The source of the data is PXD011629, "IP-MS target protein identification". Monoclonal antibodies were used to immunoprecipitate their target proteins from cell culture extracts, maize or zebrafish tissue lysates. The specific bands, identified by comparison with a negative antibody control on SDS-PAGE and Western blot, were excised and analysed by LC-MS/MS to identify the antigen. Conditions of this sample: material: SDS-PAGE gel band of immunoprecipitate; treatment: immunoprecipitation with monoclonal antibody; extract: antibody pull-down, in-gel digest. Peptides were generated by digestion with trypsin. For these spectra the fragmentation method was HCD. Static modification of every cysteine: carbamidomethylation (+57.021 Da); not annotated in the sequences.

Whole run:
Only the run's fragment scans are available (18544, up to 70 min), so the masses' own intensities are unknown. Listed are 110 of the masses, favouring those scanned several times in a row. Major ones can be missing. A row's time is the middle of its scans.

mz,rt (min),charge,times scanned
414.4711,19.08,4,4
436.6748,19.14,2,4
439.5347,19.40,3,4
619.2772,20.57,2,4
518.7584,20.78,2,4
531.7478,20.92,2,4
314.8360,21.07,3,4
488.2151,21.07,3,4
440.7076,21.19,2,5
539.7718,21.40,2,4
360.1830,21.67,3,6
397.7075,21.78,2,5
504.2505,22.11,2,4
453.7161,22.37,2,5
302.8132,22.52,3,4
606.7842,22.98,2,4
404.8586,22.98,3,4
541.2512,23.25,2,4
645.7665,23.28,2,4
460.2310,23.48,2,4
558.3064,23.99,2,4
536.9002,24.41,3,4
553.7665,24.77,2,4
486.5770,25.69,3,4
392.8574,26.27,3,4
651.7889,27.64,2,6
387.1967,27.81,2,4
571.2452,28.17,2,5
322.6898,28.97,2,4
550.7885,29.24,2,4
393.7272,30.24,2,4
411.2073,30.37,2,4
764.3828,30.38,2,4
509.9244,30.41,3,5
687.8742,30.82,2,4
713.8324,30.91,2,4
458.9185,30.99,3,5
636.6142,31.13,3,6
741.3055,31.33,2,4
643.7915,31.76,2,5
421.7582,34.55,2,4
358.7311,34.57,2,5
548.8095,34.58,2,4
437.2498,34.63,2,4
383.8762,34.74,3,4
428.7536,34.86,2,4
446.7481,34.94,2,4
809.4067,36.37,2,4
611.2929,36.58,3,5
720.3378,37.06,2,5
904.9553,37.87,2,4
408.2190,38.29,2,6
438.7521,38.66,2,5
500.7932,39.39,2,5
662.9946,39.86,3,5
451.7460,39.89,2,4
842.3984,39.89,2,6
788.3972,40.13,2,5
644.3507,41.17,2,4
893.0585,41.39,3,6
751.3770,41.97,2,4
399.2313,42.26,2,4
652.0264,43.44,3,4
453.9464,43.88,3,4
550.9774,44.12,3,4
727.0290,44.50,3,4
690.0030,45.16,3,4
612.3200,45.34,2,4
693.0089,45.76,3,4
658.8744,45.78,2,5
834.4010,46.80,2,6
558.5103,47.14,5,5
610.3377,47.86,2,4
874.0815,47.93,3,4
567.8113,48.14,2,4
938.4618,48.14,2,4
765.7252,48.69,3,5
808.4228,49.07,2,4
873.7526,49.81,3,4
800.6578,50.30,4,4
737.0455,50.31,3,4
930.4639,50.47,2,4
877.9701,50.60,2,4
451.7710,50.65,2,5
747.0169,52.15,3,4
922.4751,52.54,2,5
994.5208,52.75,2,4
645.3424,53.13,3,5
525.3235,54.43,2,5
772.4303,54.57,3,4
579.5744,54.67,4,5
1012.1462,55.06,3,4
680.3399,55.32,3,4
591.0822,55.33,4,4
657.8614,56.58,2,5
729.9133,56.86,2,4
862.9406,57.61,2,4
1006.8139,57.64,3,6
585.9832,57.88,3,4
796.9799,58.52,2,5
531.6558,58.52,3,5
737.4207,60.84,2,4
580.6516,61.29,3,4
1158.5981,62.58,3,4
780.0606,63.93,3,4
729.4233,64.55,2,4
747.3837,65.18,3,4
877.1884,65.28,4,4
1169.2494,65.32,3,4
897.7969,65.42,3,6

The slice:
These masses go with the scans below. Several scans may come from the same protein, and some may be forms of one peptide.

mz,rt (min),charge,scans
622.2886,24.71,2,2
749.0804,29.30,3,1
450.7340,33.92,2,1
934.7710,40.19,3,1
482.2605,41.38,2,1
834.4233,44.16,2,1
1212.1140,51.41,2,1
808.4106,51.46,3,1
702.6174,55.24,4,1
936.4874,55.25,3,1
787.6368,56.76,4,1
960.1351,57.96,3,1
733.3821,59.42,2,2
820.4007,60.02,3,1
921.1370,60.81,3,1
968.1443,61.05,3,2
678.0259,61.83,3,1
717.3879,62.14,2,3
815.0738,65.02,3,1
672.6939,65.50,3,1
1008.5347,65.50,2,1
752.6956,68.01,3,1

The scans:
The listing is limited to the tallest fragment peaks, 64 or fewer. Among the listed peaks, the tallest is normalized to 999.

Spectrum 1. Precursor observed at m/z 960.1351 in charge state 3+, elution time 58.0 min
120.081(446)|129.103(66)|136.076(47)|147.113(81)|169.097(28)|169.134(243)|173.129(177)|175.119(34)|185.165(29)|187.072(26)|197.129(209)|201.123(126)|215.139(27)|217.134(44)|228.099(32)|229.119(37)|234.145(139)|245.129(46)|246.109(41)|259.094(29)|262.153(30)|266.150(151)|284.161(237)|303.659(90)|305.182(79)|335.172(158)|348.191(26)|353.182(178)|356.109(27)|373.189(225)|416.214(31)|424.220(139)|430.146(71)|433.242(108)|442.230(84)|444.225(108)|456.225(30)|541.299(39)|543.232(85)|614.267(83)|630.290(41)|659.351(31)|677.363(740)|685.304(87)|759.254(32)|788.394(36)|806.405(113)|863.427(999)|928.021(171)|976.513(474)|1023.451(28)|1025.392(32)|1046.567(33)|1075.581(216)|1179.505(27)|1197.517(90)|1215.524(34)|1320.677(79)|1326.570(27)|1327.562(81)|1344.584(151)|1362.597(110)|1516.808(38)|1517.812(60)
First choice: SIFGSSNNSFSSFPVSSAVLGEPFQASK
Reliability: 0.99
From: Germinal-center associated nuclear protein (MCM3AP, O60318, Homo sapiens)
Fragment assignments:
120.081	imm. F
129.103	y1-18
147.113	y1
169.134	int PV-28
173.129	a2
187.072	int GE
197.129	int PV
201.123	b2
217.134	int FP-28
228.099	int SSA-18
234.145	y2
245.129	int FP
246.109	int SSA
266.150	int PVS-18
284.161	int PVS
305.182	y3
348.191	b3
373.189	int PFQ
416.214	y4-17
433.242	y4
442.230	int PVSSA
444.225	int PFQA
541.299	int PVSSAV
659.351	y6-18
677.363	y6
788.394	y7-18
806.405	y7
863.427	y8
976.513	y9
1023.451	b10-18
1075.581	y10
1197.517	b12-18
1215.524	b12
1320.677	y13
1344.584	b13-18
1362.597	b13
1516.808	y15
1517.812	y15 13C

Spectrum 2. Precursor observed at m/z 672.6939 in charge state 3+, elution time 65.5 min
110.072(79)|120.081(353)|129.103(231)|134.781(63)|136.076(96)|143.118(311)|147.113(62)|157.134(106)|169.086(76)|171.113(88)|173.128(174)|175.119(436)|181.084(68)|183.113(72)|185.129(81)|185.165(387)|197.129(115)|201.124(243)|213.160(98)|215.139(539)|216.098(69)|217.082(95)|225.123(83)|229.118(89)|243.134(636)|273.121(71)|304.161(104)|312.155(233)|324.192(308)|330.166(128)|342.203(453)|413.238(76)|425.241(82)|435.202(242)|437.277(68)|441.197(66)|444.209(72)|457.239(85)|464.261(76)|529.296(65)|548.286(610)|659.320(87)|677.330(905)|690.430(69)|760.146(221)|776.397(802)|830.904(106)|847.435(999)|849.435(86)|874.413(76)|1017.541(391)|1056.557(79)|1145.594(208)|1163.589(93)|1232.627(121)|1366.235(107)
First choice: ELVLSELSQGLAVELMER
Reliability: 0.99
From: Germinal-center associated nuclear protein (MCM3AP, O60318, Homo sapiens)
Fragment assignments:
143.118	int GL-28
157.134	int LA-28
171.113	int GL
173.128	int LS-28
175.119	y1
183.113	int LS-18
185.129	int LA
185.165	int LV-28
201.124	int LS
213.160	int LV
215.139	a2
216.098	int SQ
217.082	int SE
225.123	b2-18
229.118	int VE
243.134	b2
273.121	int SQG
304.161	y2
324.192	b3-18
330.166	y5-18^2
342.203	b3
413.238	int LAVE
435.202	y3
437.277	b4-18
548.286	y4
659.320	y5-18
677.330	y5
776.397	y6
847.435	y7
1017.541	y9
1056.557	b10
1145.594	y10
1232.627	y11

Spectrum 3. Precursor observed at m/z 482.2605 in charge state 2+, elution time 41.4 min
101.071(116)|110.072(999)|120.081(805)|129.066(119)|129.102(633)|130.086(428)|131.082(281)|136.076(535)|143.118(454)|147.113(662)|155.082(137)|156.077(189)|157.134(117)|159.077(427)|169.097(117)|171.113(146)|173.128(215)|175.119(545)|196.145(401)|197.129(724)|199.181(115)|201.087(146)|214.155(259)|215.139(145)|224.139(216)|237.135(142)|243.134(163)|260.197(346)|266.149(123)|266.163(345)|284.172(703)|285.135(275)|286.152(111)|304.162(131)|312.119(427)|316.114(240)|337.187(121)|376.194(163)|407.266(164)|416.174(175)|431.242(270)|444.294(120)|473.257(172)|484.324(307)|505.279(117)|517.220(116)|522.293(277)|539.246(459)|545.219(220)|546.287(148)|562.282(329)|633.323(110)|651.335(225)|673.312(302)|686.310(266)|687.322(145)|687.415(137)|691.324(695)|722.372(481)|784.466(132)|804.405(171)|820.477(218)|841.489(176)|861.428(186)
First choice: QLAEDFLK
Reliability: 0.99
From: Probable ATP-dependent RNA helicase DDX5 (DDX5, P17844, Homo sapiens)
Fragment assignments:
101.071	a1
120.081	imm. F
129.102	y1-18
130.086	y1-17
147.113	y1
214.155	a2
224.139	b2-18
260.197	y2
316.114	int AED
407.266	y3
473.257	prec-18^2
522.293	y4
539.246	b5-18
633.323	y5-18
651.335	y5
686.310	b6-18
722.372	y6

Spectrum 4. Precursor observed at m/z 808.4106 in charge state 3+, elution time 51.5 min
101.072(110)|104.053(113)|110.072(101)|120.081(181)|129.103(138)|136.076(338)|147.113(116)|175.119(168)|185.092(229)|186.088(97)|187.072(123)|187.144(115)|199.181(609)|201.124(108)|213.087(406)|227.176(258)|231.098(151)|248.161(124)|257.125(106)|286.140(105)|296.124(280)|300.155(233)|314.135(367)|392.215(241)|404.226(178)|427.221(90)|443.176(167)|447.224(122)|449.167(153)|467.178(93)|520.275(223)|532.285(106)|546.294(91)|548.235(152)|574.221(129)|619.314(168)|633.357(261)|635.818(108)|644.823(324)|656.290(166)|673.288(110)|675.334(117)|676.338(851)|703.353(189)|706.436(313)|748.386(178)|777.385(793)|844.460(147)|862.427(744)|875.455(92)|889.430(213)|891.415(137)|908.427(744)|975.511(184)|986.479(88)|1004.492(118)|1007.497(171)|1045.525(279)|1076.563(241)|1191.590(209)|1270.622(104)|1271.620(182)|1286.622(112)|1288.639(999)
First choice: LISDYTVTEIPDTINDLQGSTK
Reliability: 0.99
From: Germinal-center associated nuclear protein (MCM3AP, O60318, Homo sapiens)
Fragment assignments:
101.072	imm. Q
129.103	y1-18
136.076	imm. Y
147.113	y1
199.181	a2
227.176	b2
248.161	y2
296.124	int PDT-18
314.135	int PDT
392.215	y4
427.221	int IPDT
467.178	int SDYT
520.275	y5
633.357	y6
635.818	y12-18^2
644.823	y12^2
656.290	int PDTIND
675.334	b6-18
748.386	y7
862.427	y8
875.455	b8-18
975.511	y9
1004.492	b9-18
1076.563	y10
1191.590	y11
1270.622	y12-18
1271.620	y12-17
1288.639	y12

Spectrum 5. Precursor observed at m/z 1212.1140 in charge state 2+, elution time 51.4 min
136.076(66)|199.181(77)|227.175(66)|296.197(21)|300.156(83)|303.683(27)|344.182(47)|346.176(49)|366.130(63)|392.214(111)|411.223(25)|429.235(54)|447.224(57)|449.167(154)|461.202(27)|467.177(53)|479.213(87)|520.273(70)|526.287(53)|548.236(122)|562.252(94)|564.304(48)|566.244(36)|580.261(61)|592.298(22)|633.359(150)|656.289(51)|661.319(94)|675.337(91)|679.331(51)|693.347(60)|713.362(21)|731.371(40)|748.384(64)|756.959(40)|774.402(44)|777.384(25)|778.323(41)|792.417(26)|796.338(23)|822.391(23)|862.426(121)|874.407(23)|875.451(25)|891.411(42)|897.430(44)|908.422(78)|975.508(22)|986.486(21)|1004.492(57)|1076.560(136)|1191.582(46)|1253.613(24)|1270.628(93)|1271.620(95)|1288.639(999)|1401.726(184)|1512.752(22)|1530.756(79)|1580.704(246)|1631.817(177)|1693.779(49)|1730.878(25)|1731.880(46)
Same neutral mass as scan 4, in a different charge state and at about the same time. Recurring here: scan 4's y5, y6, y7, y8, y9, y10, y11 and y12.
First choice: LISDYTVTEIPDTINDLQGSTK
Reliability: 0.99
From: Germinal-center associated nuclear protein (MCM3AP, O60318, Homo sapiens)
Fragment assignments:
136.076	imm. Y
199.181	a2
227.175	b2
296.197	b3-18
344.182	int TEI
366.130	int SDY
392.214	y4
411.223	b4-18
429.235	b4
467.177	int SDYT
479.213	int ISDY
520.273	y5
564.304	a5
592.298	b5
633.359	y6
656.289	int PDTIND
675.337	b6-18
693.347	b6
748.384	y7
774.402	b7-18
792.417	b7
862.426	y8
875.451	b8-18
975.508	y9
1004.492	b9-18
1076.560	y10
1191.582	y11
1270.628	y12-18
1271.620	y12-17
1288.639	y12
1401.726	y13
1512.752	y14-18
1530.756	y14
1631.817	y15
1730.878	y16
1731.880	y16 13C

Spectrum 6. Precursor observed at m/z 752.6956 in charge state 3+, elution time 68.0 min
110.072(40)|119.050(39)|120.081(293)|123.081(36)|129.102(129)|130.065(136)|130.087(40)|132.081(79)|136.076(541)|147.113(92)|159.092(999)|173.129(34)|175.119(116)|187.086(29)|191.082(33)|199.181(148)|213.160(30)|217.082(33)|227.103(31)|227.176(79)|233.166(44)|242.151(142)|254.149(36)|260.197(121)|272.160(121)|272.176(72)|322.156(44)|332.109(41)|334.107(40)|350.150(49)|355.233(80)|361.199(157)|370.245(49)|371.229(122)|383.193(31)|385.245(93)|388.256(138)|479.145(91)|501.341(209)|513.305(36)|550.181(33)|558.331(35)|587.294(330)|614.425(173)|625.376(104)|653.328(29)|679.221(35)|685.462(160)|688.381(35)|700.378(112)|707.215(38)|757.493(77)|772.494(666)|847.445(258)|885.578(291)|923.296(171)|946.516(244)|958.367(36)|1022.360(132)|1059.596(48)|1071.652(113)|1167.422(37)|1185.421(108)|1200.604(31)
First choice: SEDM[Oxidation]AEEDVYWLSALLQLK
Reliability: 0.99
From: Germinal-center associated nuclear protein (MCM3AP, O60318, Homo sapiens)
Fragment assignments:
129.102	y1-18
130.087	y1-17
136.076	imm. Y
147.113	y1
159.092	imm. W
199.181	int LL-28
217.082	b2
227.176	int LL
242.151	int LQ
254.149	int LSA-18
260.197	y2
272.160	int LSA
322.156	int YW-28
332.109	b3
334.107	int DM[Oxidation]A
350.150	int YW
355.233	int LLQ
370.245	y3-18
371.229	y3-17
385.245	int LSAL
388.256	y3
479.145	b4
501.341	y4
550.181	b5
614.425	y5
679.221	b6
685.462	y6
772.494	y7
885.578	y8
923.296	b8
958.367	b9-64
1022.360	b9
1071.652	y9
1167.422	b10-18
1185.421	b10

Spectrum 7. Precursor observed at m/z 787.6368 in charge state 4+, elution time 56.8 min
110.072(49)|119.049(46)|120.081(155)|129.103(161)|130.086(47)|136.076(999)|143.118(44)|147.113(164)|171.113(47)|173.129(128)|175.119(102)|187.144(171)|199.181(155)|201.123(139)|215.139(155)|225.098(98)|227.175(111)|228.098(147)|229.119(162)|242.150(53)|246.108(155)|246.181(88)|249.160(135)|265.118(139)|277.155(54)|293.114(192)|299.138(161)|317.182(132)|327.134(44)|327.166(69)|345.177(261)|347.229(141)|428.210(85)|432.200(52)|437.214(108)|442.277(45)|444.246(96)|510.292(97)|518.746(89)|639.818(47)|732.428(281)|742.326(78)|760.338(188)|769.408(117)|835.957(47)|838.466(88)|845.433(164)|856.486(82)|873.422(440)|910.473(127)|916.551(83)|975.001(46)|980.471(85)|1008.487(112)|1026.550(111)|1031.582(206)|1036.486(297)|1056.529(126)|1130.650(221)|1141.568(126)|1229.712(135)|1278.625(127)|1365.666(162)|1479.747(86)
First choice: GRW[Dioxidation]PGSSLYYEVEILSHDSTSQLYTVK
Reliability: 0.85
From: Delta(14)-sterol reductase LBR (LBR, Q14739, Homo sapiens)
Fragment assignments:
110.072	imm. H
129.103	y1-18
130.086	y1-17
136.076	imm. Y
147.113	y1
173.129	int SL-28
199.181	int IL-28
201.123	int SL
225.098	int SH
227.175	int IL
229.119	int EV
242.150	int QL
246.181	y2
249.160	int LY-28
265.118	int YT
277.155	int LY
293.114	int YE
299.138	int YY-28
327.134	int YY
345.177	int GSSL
347.229	y3
428.210	b8-18^2
432.200	b3
437.214	b8^2
510.292	y4
518.746	b9^2
639.818	y11^2
742.326	b7-18
760.338	b7
838.466	y7
873.422	b8
910.473	y16^2
975.001	y17^2
1008.487	a9
1026.550	y9
1036.486	b9
1056.529	y18^2
1141.568	y10
1278.625	y11
1365.666	y12

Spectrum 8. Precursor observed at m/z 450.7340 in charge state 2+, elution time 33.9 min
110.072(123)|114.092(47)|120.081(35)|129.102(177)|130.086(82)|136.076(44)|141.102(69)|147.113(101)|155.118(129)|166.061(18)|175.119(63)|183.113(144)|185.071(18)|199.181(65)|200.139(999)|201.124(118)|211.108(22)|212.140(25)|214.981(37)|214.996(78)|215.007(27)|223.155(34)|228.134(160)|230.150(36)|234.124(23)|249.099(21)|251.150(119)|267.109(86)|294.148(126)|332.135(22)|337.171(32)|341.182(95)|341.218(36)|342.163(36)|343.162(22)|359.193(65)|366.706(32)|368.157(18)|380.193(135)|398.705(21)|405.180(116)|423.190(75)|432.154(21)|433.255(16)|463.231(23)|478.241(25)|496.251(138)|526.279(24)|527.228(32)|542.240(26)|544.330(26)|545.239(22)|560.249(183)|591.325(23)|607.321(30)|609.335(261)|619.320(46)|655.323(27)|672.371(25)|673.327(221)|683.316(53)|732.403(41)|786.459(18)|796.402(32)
First choice: IHELM[Oxidation]NK
Reliability: 0.40
From: Filamin-A-interacting protein 1 (FILIP1, Q7Z7B0, Homo sapiens), if the peptide is right
Fragment assignments:
110.072	imm. H
129.102	y1-18
130.086	y1-17
147.113	y1
223.155	a2
251.150	b2
380.193	b3

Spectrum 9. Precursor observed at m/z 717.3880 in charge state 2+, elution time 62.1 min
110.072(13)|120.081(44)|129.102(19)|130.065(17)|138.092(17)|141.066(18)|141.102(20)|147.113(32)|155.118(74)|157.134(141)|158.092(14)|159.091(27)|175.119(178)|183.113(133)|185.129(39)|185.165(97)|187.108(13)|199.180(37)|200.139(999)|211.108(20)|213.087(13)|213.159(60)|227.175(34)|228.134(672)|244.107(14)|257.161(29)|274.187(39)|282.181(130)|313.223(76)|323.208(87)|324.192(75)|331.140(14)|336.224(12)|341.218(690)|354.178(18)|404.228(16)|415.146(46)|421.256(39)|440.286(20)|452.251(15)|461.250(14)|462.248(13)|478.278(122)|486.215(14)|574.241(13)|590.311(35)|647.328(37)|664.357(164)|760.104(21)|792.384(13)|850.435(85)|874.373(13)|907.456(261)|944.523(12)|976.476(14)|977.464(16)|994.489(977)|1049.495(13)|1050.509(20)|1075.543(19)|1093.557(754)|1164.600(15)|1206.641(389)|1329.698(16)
First choice: NLLVSGWWGFVR
Reliability: 0.99
From: Delta(14)-sterol reductase LBR (LBR, Q14739, Homo sapiens)
Fragment assignments:
120.081	imm. F
158.092	y1-17
159.091	imm. W
175.119	y1
185.165	int LV-28
187.108	int VS
199.180	int LL-28
200.139	a2
211.108	b2-17
213.159	int LV
227.175	int LL
228.134	b2
244.107	int GW
257.161	y2-17
274.187	y2
313.223	a3
323.208	b3-18
324.192	b3-17
331.140	int SGW
341.218	b3
404.228	y3-17
421.256	y3
440.286	b4
461.250	y4-17
478.278	y4
647.328	y5-17
664.357	y5
850.435	y6
907.456	y7
976.476	y8-18
977.464	y8-17
994.489	y8
1075.543	y9-18
1093.557	y9
1206.641	y10

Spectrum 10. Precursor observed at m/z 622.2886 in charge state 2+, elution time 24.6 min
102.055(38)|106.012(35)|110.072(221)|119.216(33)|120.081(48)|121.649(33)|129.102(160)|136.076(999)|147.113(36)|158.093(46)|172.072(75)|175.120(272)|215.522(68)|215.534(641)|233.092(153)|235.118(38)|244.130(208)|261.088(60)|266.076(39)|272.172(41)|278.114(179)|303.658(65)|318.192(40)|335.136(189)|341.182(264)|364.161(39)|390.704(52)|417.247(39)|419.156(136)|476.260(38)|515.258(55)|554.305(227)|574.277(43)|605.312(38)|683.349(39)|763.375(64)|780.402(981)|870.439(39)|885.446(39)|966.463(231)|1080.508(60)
First choice: YNGEPEHIER
Reliability: 0.99
From: Delta(14)-sterol reductase LBR (LBR, Q14739, Homo sapiens)
Fragment assignments:
102.055	imm. E
110.072	imm. H
136.076	imm. Y
158.093	y1-17
172.072	int NG
175.120	y1
261.088	b2-17
278.114	b2
335.136	b3
364.161	int PEH
390.704	y6^2
417.247	y3
554.305	y4
683.349	y5
763.375	y6-17
780.402	y6
966.463	y8
1080.508	y9

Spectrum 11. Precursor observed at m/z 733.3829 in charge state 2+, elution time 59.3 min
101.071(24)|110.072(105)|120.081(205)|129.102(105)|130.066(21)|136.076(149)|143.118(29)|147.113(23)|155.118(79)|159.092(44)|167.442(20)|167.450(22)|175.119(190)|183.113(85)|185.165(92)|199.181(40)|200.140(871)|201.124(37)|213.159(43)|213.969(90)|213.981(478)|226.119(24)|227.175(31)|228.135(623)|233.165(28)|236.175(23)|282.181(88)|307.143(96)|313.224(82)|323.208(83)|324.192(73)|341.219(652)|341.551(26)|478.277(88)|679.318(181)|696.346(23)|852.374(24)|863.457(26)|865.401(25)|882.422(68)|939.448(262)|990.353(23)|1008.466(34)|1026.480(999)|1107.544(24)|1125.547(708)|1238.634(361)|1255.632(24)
Compared with scan 9, the neutral mass is about 31.99 Da heavier. The peaks in common include that scan's b2, b3, y1 and y4. Moved by the same mass: scan 9's y5 to 696.346, y6 to 882.422, y7 to 939.448, y8 to 1026.480, y9 to 1125.547.
First choice: NLLVSGWW[Dioxidation]GFVR
Reliability: 0.90
From: Delta(14)-sterol reductase LBR (LBR, Q14739, Homo sapiens)
Fragment assignments:
120.081	imm. F
159.092	imm. W
175.119	y1
185.165	int LV-28
199.181	int LL-28
200.140	a2
213.159	int LV
227.175	int LL
228.135	b2
313.224	a3
323.208	b3-18
324.192	b3-17
341.219	b3
478.277	y4
679.318	y5-17
696.346	y5
865.401	y6-17
882.422	y6
939.448	y7
1008.466	y8-18
1026.480	y8
1107.544	y9-18
1125.547	y9
1238.634	y10

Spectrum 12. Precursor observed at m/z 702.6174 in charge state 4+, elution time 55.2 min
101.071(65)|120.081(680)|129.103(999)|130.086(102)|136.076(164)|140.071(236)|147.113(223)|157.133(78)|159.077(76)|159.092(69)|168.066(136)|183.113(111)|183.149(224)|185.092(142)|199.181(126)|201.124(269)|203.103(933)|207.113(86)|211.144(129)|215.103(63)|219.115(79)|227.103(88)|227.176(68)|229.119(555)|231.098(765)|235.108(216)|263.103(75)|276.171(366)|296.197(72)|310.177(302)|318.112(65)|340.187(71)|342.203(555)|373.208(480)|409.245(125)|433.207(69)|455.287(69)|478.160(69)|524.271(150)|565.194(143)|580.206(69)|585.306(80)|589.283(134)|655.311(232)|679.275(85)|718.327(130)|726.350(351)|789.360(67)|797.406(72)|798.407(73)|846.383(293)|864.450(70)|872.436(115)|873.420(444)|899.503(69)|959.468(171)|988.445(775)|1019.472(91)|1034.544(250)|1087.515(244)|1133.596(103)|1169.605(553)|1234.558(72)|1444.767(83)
First choice: TEFSFKPLENAVFKPILGAESEPEK
Reliability: 0.90
From: Germinal-center associated nuclear protein (MCM3AP, O60318, Homo sapiens)
Fragment assignments:
120.081	imm. F
129.103	y1-18
130.086	y1-17
147.113	y1
203.103	a2
231.098	b2
340.187	int PLE
373.208	y3
585.306	y11^2
589.283	y5
718.327	y6
789.360	y7
846.383	y8
959.468	y9
1034.544	y19^2
1169.605	y11
1444.767	y13

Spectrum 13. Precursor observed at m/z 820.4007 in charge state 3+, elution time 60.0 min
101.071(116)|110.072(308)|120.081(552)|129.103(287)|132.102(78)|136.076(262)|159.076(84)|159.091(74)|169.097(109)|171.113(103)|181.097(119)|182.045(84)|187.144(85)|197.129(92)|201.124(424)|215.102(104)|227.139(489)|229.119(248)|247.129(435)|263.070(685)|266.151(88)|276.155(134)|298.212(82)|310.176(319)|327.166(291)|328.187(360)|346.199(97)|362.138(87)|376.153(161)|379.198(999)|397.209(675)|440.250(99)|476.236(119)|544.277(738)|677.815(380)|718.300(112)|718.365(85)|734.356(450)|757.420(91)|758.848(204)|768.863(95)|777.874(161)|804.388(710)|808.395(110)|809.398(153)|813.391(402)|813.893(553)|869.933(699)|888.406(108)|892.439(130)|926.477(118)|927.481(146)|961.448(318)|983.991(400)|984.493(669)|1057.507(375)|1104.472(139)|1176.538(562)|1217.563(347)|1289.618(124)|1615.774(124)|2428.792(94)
First choice: SSREEEVASELHLSALLDM[Oxidation]VDI
Reliability: 0.99
From: Germinal-center associated nuclear protein (MCM3AP, O60318, Homo sapiens)
Fragment assignments:
110.072	imm. H
132.102	y1
229.119	y2-18
247.129	y2
298.212	int ALL
328.187	y3-18
346.199	y3
362.138	int DM[Oxidation]V
376.153	int LDM[Oxidation]
677.815	b12^2
718.300	b6
734.356	b13^2
768.863	b14-18^2
777.874	b14^2
804.388	b15-18^2
813.391	b15^2
813.893	b15^2 13C
869.933	b16^2
888.406	b8
926.477	b17^2
983.991	b18^2
984.493	b18^2 13C
1057.507	b19^2
1104.472	b10
1217.563	b11

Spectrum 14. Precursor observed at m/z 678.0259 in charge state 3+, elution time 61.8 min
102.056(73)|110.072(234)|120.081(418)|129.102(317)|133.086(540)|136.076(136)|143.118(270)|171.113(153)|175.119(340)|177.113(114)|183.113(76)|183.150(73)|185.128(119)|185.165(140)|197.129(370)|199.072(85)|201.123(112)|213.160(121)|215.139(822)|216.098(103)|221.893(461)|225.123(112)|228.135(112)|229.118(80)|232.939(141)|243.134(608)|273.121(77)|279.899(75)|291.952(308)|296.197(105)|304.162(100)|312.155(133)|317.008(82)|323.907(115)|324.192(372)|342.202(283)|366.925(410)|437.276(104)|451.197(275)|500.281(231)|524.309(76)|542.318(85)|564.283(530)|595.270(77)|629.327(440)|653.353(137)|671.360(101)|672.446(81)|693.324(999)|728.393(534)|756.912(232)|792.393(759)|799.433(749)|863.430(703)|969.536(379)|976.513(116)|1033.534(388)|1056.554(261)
Compared with scan 2, the neutral mass is about 16.00 Da heavier. Shared peaks include scan 2's b2, b3, b10, y1 and y2. Moved by the same mass: that scan's y3 to 451.197, y4 to 564.283, y5 to 693.324, y6 to 792.393, y7 to 863.430.
First choice: ELVLSELSQGLAVELM[Oxidation]ER
Reliability: 0.99
From: Germinal-center associated nuclear protein (MCM3AP, O60318, Homo sapiens)
Fragment assignments:
102.056	a1
143.118	int GL-28
171.113	int GL
175.119	y1
183.113	int LS-18
185.128	int LA
185.165	int LV-28
201.123	int LS
213.160	int LV
215.139	a2
216.098	int SQ
225.123	b2-18
229.118	int VE
243.134	b2
273.121	int SQG
304.162	y2
324.192	b3-18
342.202	b3
437.276	b4-18
451.197	y3
500.281	y4-64
524.309	b5-18
542.318	b5
564.283	y4
629.327	y5-64
653.353	b6-18
671.360	b6
693.324	y5
728.393	y6-64
792.393	y6
799.433	y7-64
863.430	y7
969.536	y9-64
976.513	y8
1033.534	y9
1056.554	b10

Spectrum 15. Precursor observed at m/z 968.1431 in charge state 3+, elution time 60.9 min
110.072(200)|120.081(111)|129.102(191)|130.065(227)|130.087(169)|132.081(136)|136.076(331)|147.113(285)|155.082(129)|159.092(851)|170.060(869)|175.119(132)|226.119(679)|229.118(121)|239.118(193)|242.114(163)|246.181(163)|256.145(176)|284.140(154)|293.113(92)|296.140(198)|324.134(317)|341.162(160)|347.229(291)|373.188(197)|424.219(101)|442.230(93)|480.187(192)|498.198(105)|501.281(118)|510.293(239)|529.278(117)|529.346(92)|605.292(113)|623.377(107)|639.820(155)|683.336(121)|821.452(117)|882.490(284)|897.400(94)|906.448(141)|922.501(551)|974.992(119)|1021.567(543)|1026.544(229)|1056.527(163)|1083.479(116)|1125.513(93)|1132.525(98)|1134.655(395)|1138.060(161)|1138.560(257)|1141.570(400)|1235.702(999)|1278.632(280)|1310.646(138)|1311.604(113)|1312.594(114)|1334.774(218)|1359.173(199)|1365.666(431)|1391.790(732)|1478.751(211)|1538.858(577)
Against scan 7, this peptide measures about 245.11 Da lighter. Shared peaks include scan 7's y4, y9, y10, y11, y11^2, y12, y17^2 and y18^2.
First choice: WPGSSLYYEVEILSHDSTSQLYTVK
Reliability: 0.99
From: Delta(14)-sterol reductase LBR (LBR, Q14739, Homo sapiens)
Fragment assignments:
110.072	imm. H
129.102	y1-18
130.087	y1-17
136.076	imm. Y
147.113	y1
159.092	imm. W
242.114	int PGS
246.181	y2
256.145	a2
284.140	b2
341.162	b3
347.229	y3
442.230	int PGSSL
510.293	y4
605.292	int PGSSLY
623.377	y5
639.820	y11^2
683.336	y12^2
974.992	y17^2
1026.544	y9
1056.527	y18^2
1083.479	b9
1138.060	y19^2
1138.560	y19^2 13C
1141.570	y10
1278.632	y11
1365.666	y12
1478.751	y13

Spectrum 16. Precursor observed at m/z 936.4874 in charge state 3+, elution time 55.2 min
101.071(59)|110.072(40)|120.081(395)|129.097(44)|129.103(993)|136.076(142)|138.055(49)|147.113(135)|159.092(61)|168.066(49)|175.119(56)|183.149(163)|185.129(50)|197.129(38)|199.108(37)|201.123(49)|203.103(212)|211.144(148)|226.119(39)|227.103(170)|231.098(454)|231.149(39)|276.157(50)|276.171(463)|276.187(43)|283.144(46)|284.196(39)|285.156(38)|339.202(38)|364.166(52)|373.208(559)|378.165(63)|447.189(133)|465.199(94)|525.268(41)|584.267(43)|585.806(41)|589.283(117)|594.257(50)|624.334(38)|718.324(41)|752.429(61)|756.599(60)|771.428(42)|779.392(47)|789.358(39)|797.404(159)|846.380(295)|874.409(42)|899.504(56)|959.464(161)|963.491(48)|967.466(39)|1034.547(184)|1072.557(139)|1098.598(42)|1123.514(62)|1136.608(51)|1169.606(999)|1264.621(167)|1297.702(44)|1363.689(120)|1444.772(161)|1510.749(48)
The same neutral mass as scan 12, at another charge and at about the same time. Shared peaks include scan 12's y5, y6, y7, y8, y9, y11, y13 and y19^2.
First choice: TEFSFKPLENAVFKPILGAESEPEK
Reliability: 0.99
From: Germinal-center associated nuclear protein (MCM3AP, O60318, Homo sapiens)
Fragment assignments:
120.081	imm. F
129.103	y1-18
147.113	y1
183.149	int PL-28
199.108	int EP-28
203.103	a2
211.144	int PL
227.103	int EP
231.098	b2
276.157	y2
276.171	int FK
284.196	int ILG
285.156	int NAV
373.208	y3
378.165	b3
447.189	b4-18
465.199	b4
525.268	int PLENA
589.283	y5
594.257	b5-18
624.334	int PLENAV
718.324	y6
789.358	y7
846.380	y8
959.464	y9
1034.547	y19^2
1072.557	y10
1098.598	y20^2
1169.606	y11
1264.621	b11
1297.702	y12
1363.689	b12
1444.772	y13
1510.749	b13

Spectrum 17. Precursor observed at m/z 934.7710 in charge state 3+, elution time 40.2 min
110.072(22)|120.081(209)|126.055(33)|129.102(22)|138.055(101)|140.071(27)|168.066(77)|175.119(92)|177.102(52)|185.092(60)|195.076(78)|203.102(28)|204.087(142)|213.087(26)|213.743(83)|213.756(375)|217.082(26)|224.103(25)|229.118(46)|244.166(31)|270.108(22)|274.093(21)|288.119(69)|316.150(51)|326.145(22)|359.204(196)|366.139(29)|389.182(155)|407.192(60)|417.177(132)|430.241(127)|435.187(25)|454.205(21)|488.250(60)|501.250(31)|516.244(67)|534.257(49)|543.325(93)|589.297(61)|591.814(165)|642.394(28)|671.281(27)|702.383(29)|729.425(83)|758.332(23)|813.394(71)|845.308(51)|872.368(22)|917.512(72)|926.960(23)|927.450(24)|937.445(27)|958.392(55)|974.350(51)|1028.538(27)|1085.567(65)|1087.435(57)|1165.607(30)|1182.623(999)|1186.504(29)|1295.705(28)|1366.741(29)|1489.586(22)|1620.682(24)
First choice: ETGFVESAESDHM[Oxidation]AIPGGNQSVLAPSR
Reliability: 0.99
From: Germinal-center associated nuclear protein (MCM3AP, O60318, Homo sapiens)
Fragment assignments:
110.072	imm. H
120.081	imm. F
175.119	y1
185.092	int PS
203.102	a2
213.087	b2-18
217.082	int ES
229.118	int VE
270.108	b3-18
288.119	b3
316.150	int VES
326.145	int PGGN
359.204	y3
407.192	a4
417.177	b4-18
430.241	y4
435.187	b4
454.205	int PGGNQ
516.244	b5-18
534.257	b5
543.325	y5
591.814	y12^2
642.394	y6
729.425	y7
926.960	y18^2
1028.538	y10
1085.567	y11
1182.623	y12
1295.705	y13
1366.741	y14
1489.586	b14-18
1620.682	b15

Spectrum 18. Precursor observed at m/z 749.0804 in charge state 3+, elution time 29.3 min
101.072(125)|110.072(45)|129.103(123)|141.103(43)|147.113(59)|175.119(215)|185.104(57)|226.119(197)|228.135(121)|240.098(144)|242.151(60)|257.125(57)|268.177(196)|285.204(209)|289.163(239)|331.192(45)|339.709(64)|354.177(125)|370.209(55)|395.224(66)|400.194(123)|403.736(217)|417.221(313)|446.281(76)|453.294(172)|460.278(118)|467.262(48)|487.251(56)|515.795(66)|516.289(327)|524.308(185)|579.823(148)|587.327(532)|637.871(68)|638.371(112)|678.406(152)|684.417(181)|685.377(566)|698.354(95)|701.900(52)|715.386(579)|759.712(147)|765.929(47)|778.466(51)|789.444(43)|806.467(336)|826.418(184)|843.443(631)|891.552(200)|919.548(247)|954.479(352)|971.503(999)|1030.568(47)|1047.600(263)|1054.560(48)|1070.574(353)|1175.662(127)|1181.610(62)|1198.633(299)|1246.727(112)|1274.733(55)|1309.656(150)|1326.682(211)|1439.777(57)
First choice: KRPAPQQIQQVQQQAVQNR
Reliability: 0.99
From: SWI/SNF-related matrix-associated actin-dependent regulator of chromatin subfamily D member 1 (SMARCD1, Q96GM5, Homo sapiens)
Fragment assignments:
101.072	imm. Q
175.119	y1
226.119	int PQ
228.135	int QV
242.151	int QI
257.125	int QQ
268.177	b2-17
285.204	b2
289.163	y2
331.192	b6-17^2
339.709	b6^2
354.177	int PQQ
370.209	int QQI
395.224	b7-17^2
400.194	y3-17
403.736	b7^2
417.221	y3
453.294	b4
460.278	b8^2
467.262	int PQQI
515.795	b9-17^2
516.289	y4
524.308	b9^2
579.823	b10-17^2
587.327	y5
637.871	b11^2
678.406	b6
698.354	y6-17
701.900	b12^2
715.386	y6
765.929	b13^2
778.466	a7
789.444	b7-17
806.467	b7
826.418	y7-17
843.443	y7
891.552	a8
919.548	b8
954.479	y8-17
971.503	y8
1047.600	b9
1070.574	y9
1175.662	b10
1181.610	y10-17
1198.633	y10
1274.733	b11
1309.656	y11-17
1326.682	y11
1439.777	y12

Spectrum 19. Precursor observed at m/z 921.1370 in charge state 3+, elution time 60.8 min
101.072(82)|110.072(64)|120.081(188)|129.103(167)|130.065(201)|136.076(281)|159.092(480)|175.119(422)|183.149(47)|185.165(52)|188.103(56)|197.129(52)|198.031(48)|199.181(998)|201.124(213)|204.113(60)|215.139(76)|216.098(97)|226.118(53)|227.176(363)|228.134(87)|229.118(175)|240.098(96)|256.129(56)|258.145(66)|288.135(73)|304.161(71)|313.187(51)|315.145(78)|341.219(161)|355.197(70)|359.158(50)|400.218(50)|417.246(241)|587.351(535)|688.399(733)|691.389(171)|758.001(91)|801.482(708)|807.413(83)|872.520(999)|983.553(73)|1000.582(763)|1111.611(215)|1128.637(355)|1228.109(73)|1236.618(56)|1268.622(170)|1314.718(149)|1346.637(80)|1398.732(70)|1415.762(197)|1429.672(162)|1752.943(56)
First choice: IINTEQYM[Oxidation]HSLTWQQALTGLLER
Reliability: 0.99
From: 5'-nucleotidase domain-containing protein 2 (NT5DC2, Q9H857, Homo sapiens)
Fragment assignments:
101.072	imm. Q
110.072	imm. H
136.076	imm. Y
159.092	imm. W
175.119	y1
188.103	int NT-28
197.129	int LT-18
199.181	a2
201.124	int SL
215.139	int LT
216.098	int NT
227.176	b2
228.134	int IN
288.135	int TW
304.161	y2
313.187	int QAL
315.145	int WQ
341.219	b3
359.158	int TEQ
400.218	y3-17
417.246	y3
587.351	y5
688.399	y6
801.482	y7
872.520	y8
983.553	y9-17
1000.582	y9
1111.611	y10-17
1128.637	y10
1314.718	y11
1346.637	b11
1398.732	y12-17
1415.762	y12
1429.672	b12-18
1752.943	y15

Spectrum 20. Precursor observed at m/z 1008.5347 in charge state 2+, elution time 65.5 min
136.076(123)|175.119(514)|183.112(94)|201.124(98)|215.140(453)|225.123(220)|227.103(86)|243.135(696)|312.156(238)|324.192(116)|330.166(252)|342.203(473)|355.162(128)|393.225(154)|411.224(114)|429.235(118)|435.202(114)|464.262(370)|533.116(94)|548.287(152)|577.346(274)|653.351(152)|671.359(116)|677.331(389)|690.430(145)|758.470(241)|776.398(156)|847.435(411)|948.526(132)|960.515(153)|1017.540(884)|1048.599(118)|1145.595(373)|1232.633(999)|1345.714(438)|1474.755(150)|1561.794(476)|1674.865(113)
Same neutral mass as scan 2, in a different charge state and at about the same time. The peaks in common include that scan's y3, y4, y5, y6, y7, y9, y10 and y11.
First choice: ELVLSELSQGLAVELMER
Reliability: 0.99
From: Germinal-center associated nuclear protein (MCM3AP, O60318, Homo sapiens)
Fragment assignments:
175.119	y1
183.112	int LS-18
201.124	int LS
215.140	a2
225.123	b2-18
243.135	b2
312.156	int LSE-18
324.192	b3-18
330.166	int LSE
342.203	b3
429.235	int VLSE
435.202	y3
548.287	y4
653.351	b6-18
671.359	b6
677.331	y5
776.398	y6
847.435	y7
960.515	y8
1017.540	y9
1145.595	y10
1232.633	y11
1345.714	y12
1474.755	y13
1561.794	y14
1674.865	y15

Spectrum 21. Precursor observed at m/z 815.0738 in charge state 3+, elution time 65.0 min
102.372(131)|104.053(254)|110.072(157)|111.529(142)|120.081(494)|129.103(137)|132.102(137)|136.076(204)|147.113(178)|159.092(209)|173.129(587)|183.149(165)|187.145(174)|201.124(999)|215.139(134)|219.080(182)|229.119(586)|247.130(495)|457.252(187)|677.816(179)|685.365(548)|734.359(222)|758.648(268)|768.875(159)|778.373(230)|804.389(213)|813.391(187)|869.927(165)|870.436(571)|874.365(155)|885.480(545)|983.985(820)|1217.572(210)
Against scan 13, the neutral mass is about 15.98 Da lighter. Recurring here: scan 13's b11, b12^2, b13^2, b15^2, b16^2, b18^2, y1 and y2.
First choice: SSREEEVASELHLSALLDMVDI
Reliability: 0.90
From: Germinal-center associated nuclear protein (MCM3AP, O60318, Homo sapiens)
Fragment assignments:
104.053	imm. M
110.072	imm. H
132.102	y1
229.119	y2-18
247.130	y2
677.816	b12^2
734.359	b13^2
768.875	b14-18^2
804.389	b15-18^2
813.391	b15^2
869.927	b16^2
983.985	b18^2
1217.572	b11

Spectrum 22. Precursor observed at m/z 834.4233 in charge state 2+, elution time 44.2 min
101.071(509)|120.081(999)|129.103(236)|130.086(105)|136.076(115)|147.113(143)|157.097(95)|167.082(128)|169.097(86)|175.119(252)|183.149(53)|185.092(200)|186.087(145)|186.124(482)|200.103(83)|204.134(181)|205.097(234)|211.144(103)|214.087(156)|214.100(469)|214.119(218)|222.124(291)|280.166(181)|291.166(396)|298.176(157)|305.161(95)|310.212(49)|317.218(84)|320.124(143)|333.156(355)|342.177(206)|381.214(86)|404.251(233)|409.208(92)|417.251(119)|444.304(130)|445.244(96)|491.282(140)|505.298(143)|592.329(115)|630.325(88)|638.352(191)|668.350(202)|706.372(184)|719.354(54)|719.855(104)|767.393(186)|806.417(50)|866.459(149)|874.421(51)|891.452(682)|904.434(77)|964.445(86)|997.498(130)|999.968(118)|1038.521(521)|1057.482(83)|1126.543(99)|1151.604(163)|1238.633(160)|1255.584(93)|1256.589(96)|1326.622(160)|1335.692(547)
First choice: FGQPSLFGQNSTLSGK
Reliability: 0.99
From: Germinal-center associated nuclear protein (MCM3AP, O60318, Homo sapiens)
Fragment assignments:
101.071	imm. Q
120.081	imm. F
129.103	y1-18
130.086	y1-17
147.113	y1
157.097	int PS-28
167.082	int PS-18
185.092	int PS
186.087	int GQ
186.124	y2-18
204.134	y2
205.097	b2
280.166	int PSL-18
291.166	y3
298.176	int PSL
305.161	a3
333.156	b3
404.251	y4
409.208	y8-17^2
445.244	int PSLF
505.298	y5
592.329	y6
630.325	b6
668.350	y13^2
706.372	y7
874.421	y9-17
891.452	y9
1038.521	y10
1151.604	y11
1238.633	y12
1335.692	y13

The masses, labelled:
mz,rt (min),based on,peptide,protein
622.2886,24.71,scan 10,YNGEPEHIER,LBR
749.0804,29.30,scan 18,KRPAPQQIQQVQQQAVQNR,SMARCD1
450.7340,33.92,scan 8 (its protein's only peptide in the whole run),IHELM[Oxidation]NK (only a guess),"FILIP1, if the peptide is right (rests on one peptide)"
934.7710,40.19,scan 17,ETGFVESAESDHM[Oxidation]AIPGGNQSVLAPSR,MCM3AP
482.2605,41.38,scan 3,QLAEDFLK,DDX5
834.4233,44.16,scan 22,FGQPSLFGQNSTLSGK,MCM3AP
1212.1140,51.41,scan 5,LISDYTVTEIPDTINDLQGSTK,MCM3AP
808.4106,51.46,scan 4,LISDYTVTEIPDTINDLQGSTK,MCM3AP
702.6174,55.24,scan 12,TEFSFKPLENAVFKPILGAESEPEK,MCM3AP
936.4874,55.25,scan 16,TEFSFKPLENAVFKPILGAESEPEK,MCM3AP
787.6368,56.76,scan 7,GRW[Dioxidation]PGSSLYYEVEILSHDSTSQLYTVK,LBR
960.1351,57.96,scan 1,SIFGSSNNSFSSFPVSSAVLGEPFQASK,MCM3AP
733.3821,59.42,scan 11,NLLVSGWW[Dioxidation]GFVR,LBR
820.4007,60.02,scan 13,SSREEEVASELHLSALLDM[Oxidation]VDI,MCM3AP
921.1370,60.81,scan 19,IINTEQYM[Oxidation]HSLTWQQALTGLLER,NT5DC2
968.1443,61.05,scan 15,WPGSSLYYEVEILSHDSTSQLYTVK,LBR
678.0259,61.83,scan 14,ELVLSELSQGLAVELM[Oxidation]ER,MCM3AP
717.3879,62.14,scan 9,NLLVSGWWGFVR,LBR
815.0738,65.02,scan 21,SSREEEVASELHLSALLDMVDI,MCM3AP
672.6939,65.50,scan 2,ELVLSELSQGLAVELMER,MCM3AP
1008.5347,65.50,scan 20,ELVLSELSQGLAVELMER,MCM3AP
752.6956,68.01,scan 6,SEDM[Oxidation]AEEDVYWLSALLQLK,MCM3AP

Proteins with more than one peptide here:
- Scans 1, 2, 4, 5, 6, 12, 13, 14, 16, 17, 20, 21 and 22: 8 peptides of Germinal-center associated nuclear protein (MCM3AP, O60318, Homo sapiens). These scans cover residues 33-48, 142-166, 240-267, 363-389, 1162-1179, 1466-1484, 1528-1549 and 1959-1980 of its 1980 residues.
- Scans 7, 9, 10, 11 and 15: 4 peptides of Delta(14)-sterol reductase LBR (LBR, Q14739, Homo sapiens). These scans cover residues 14-40, 132-141 and 533-544 of its 615 residues.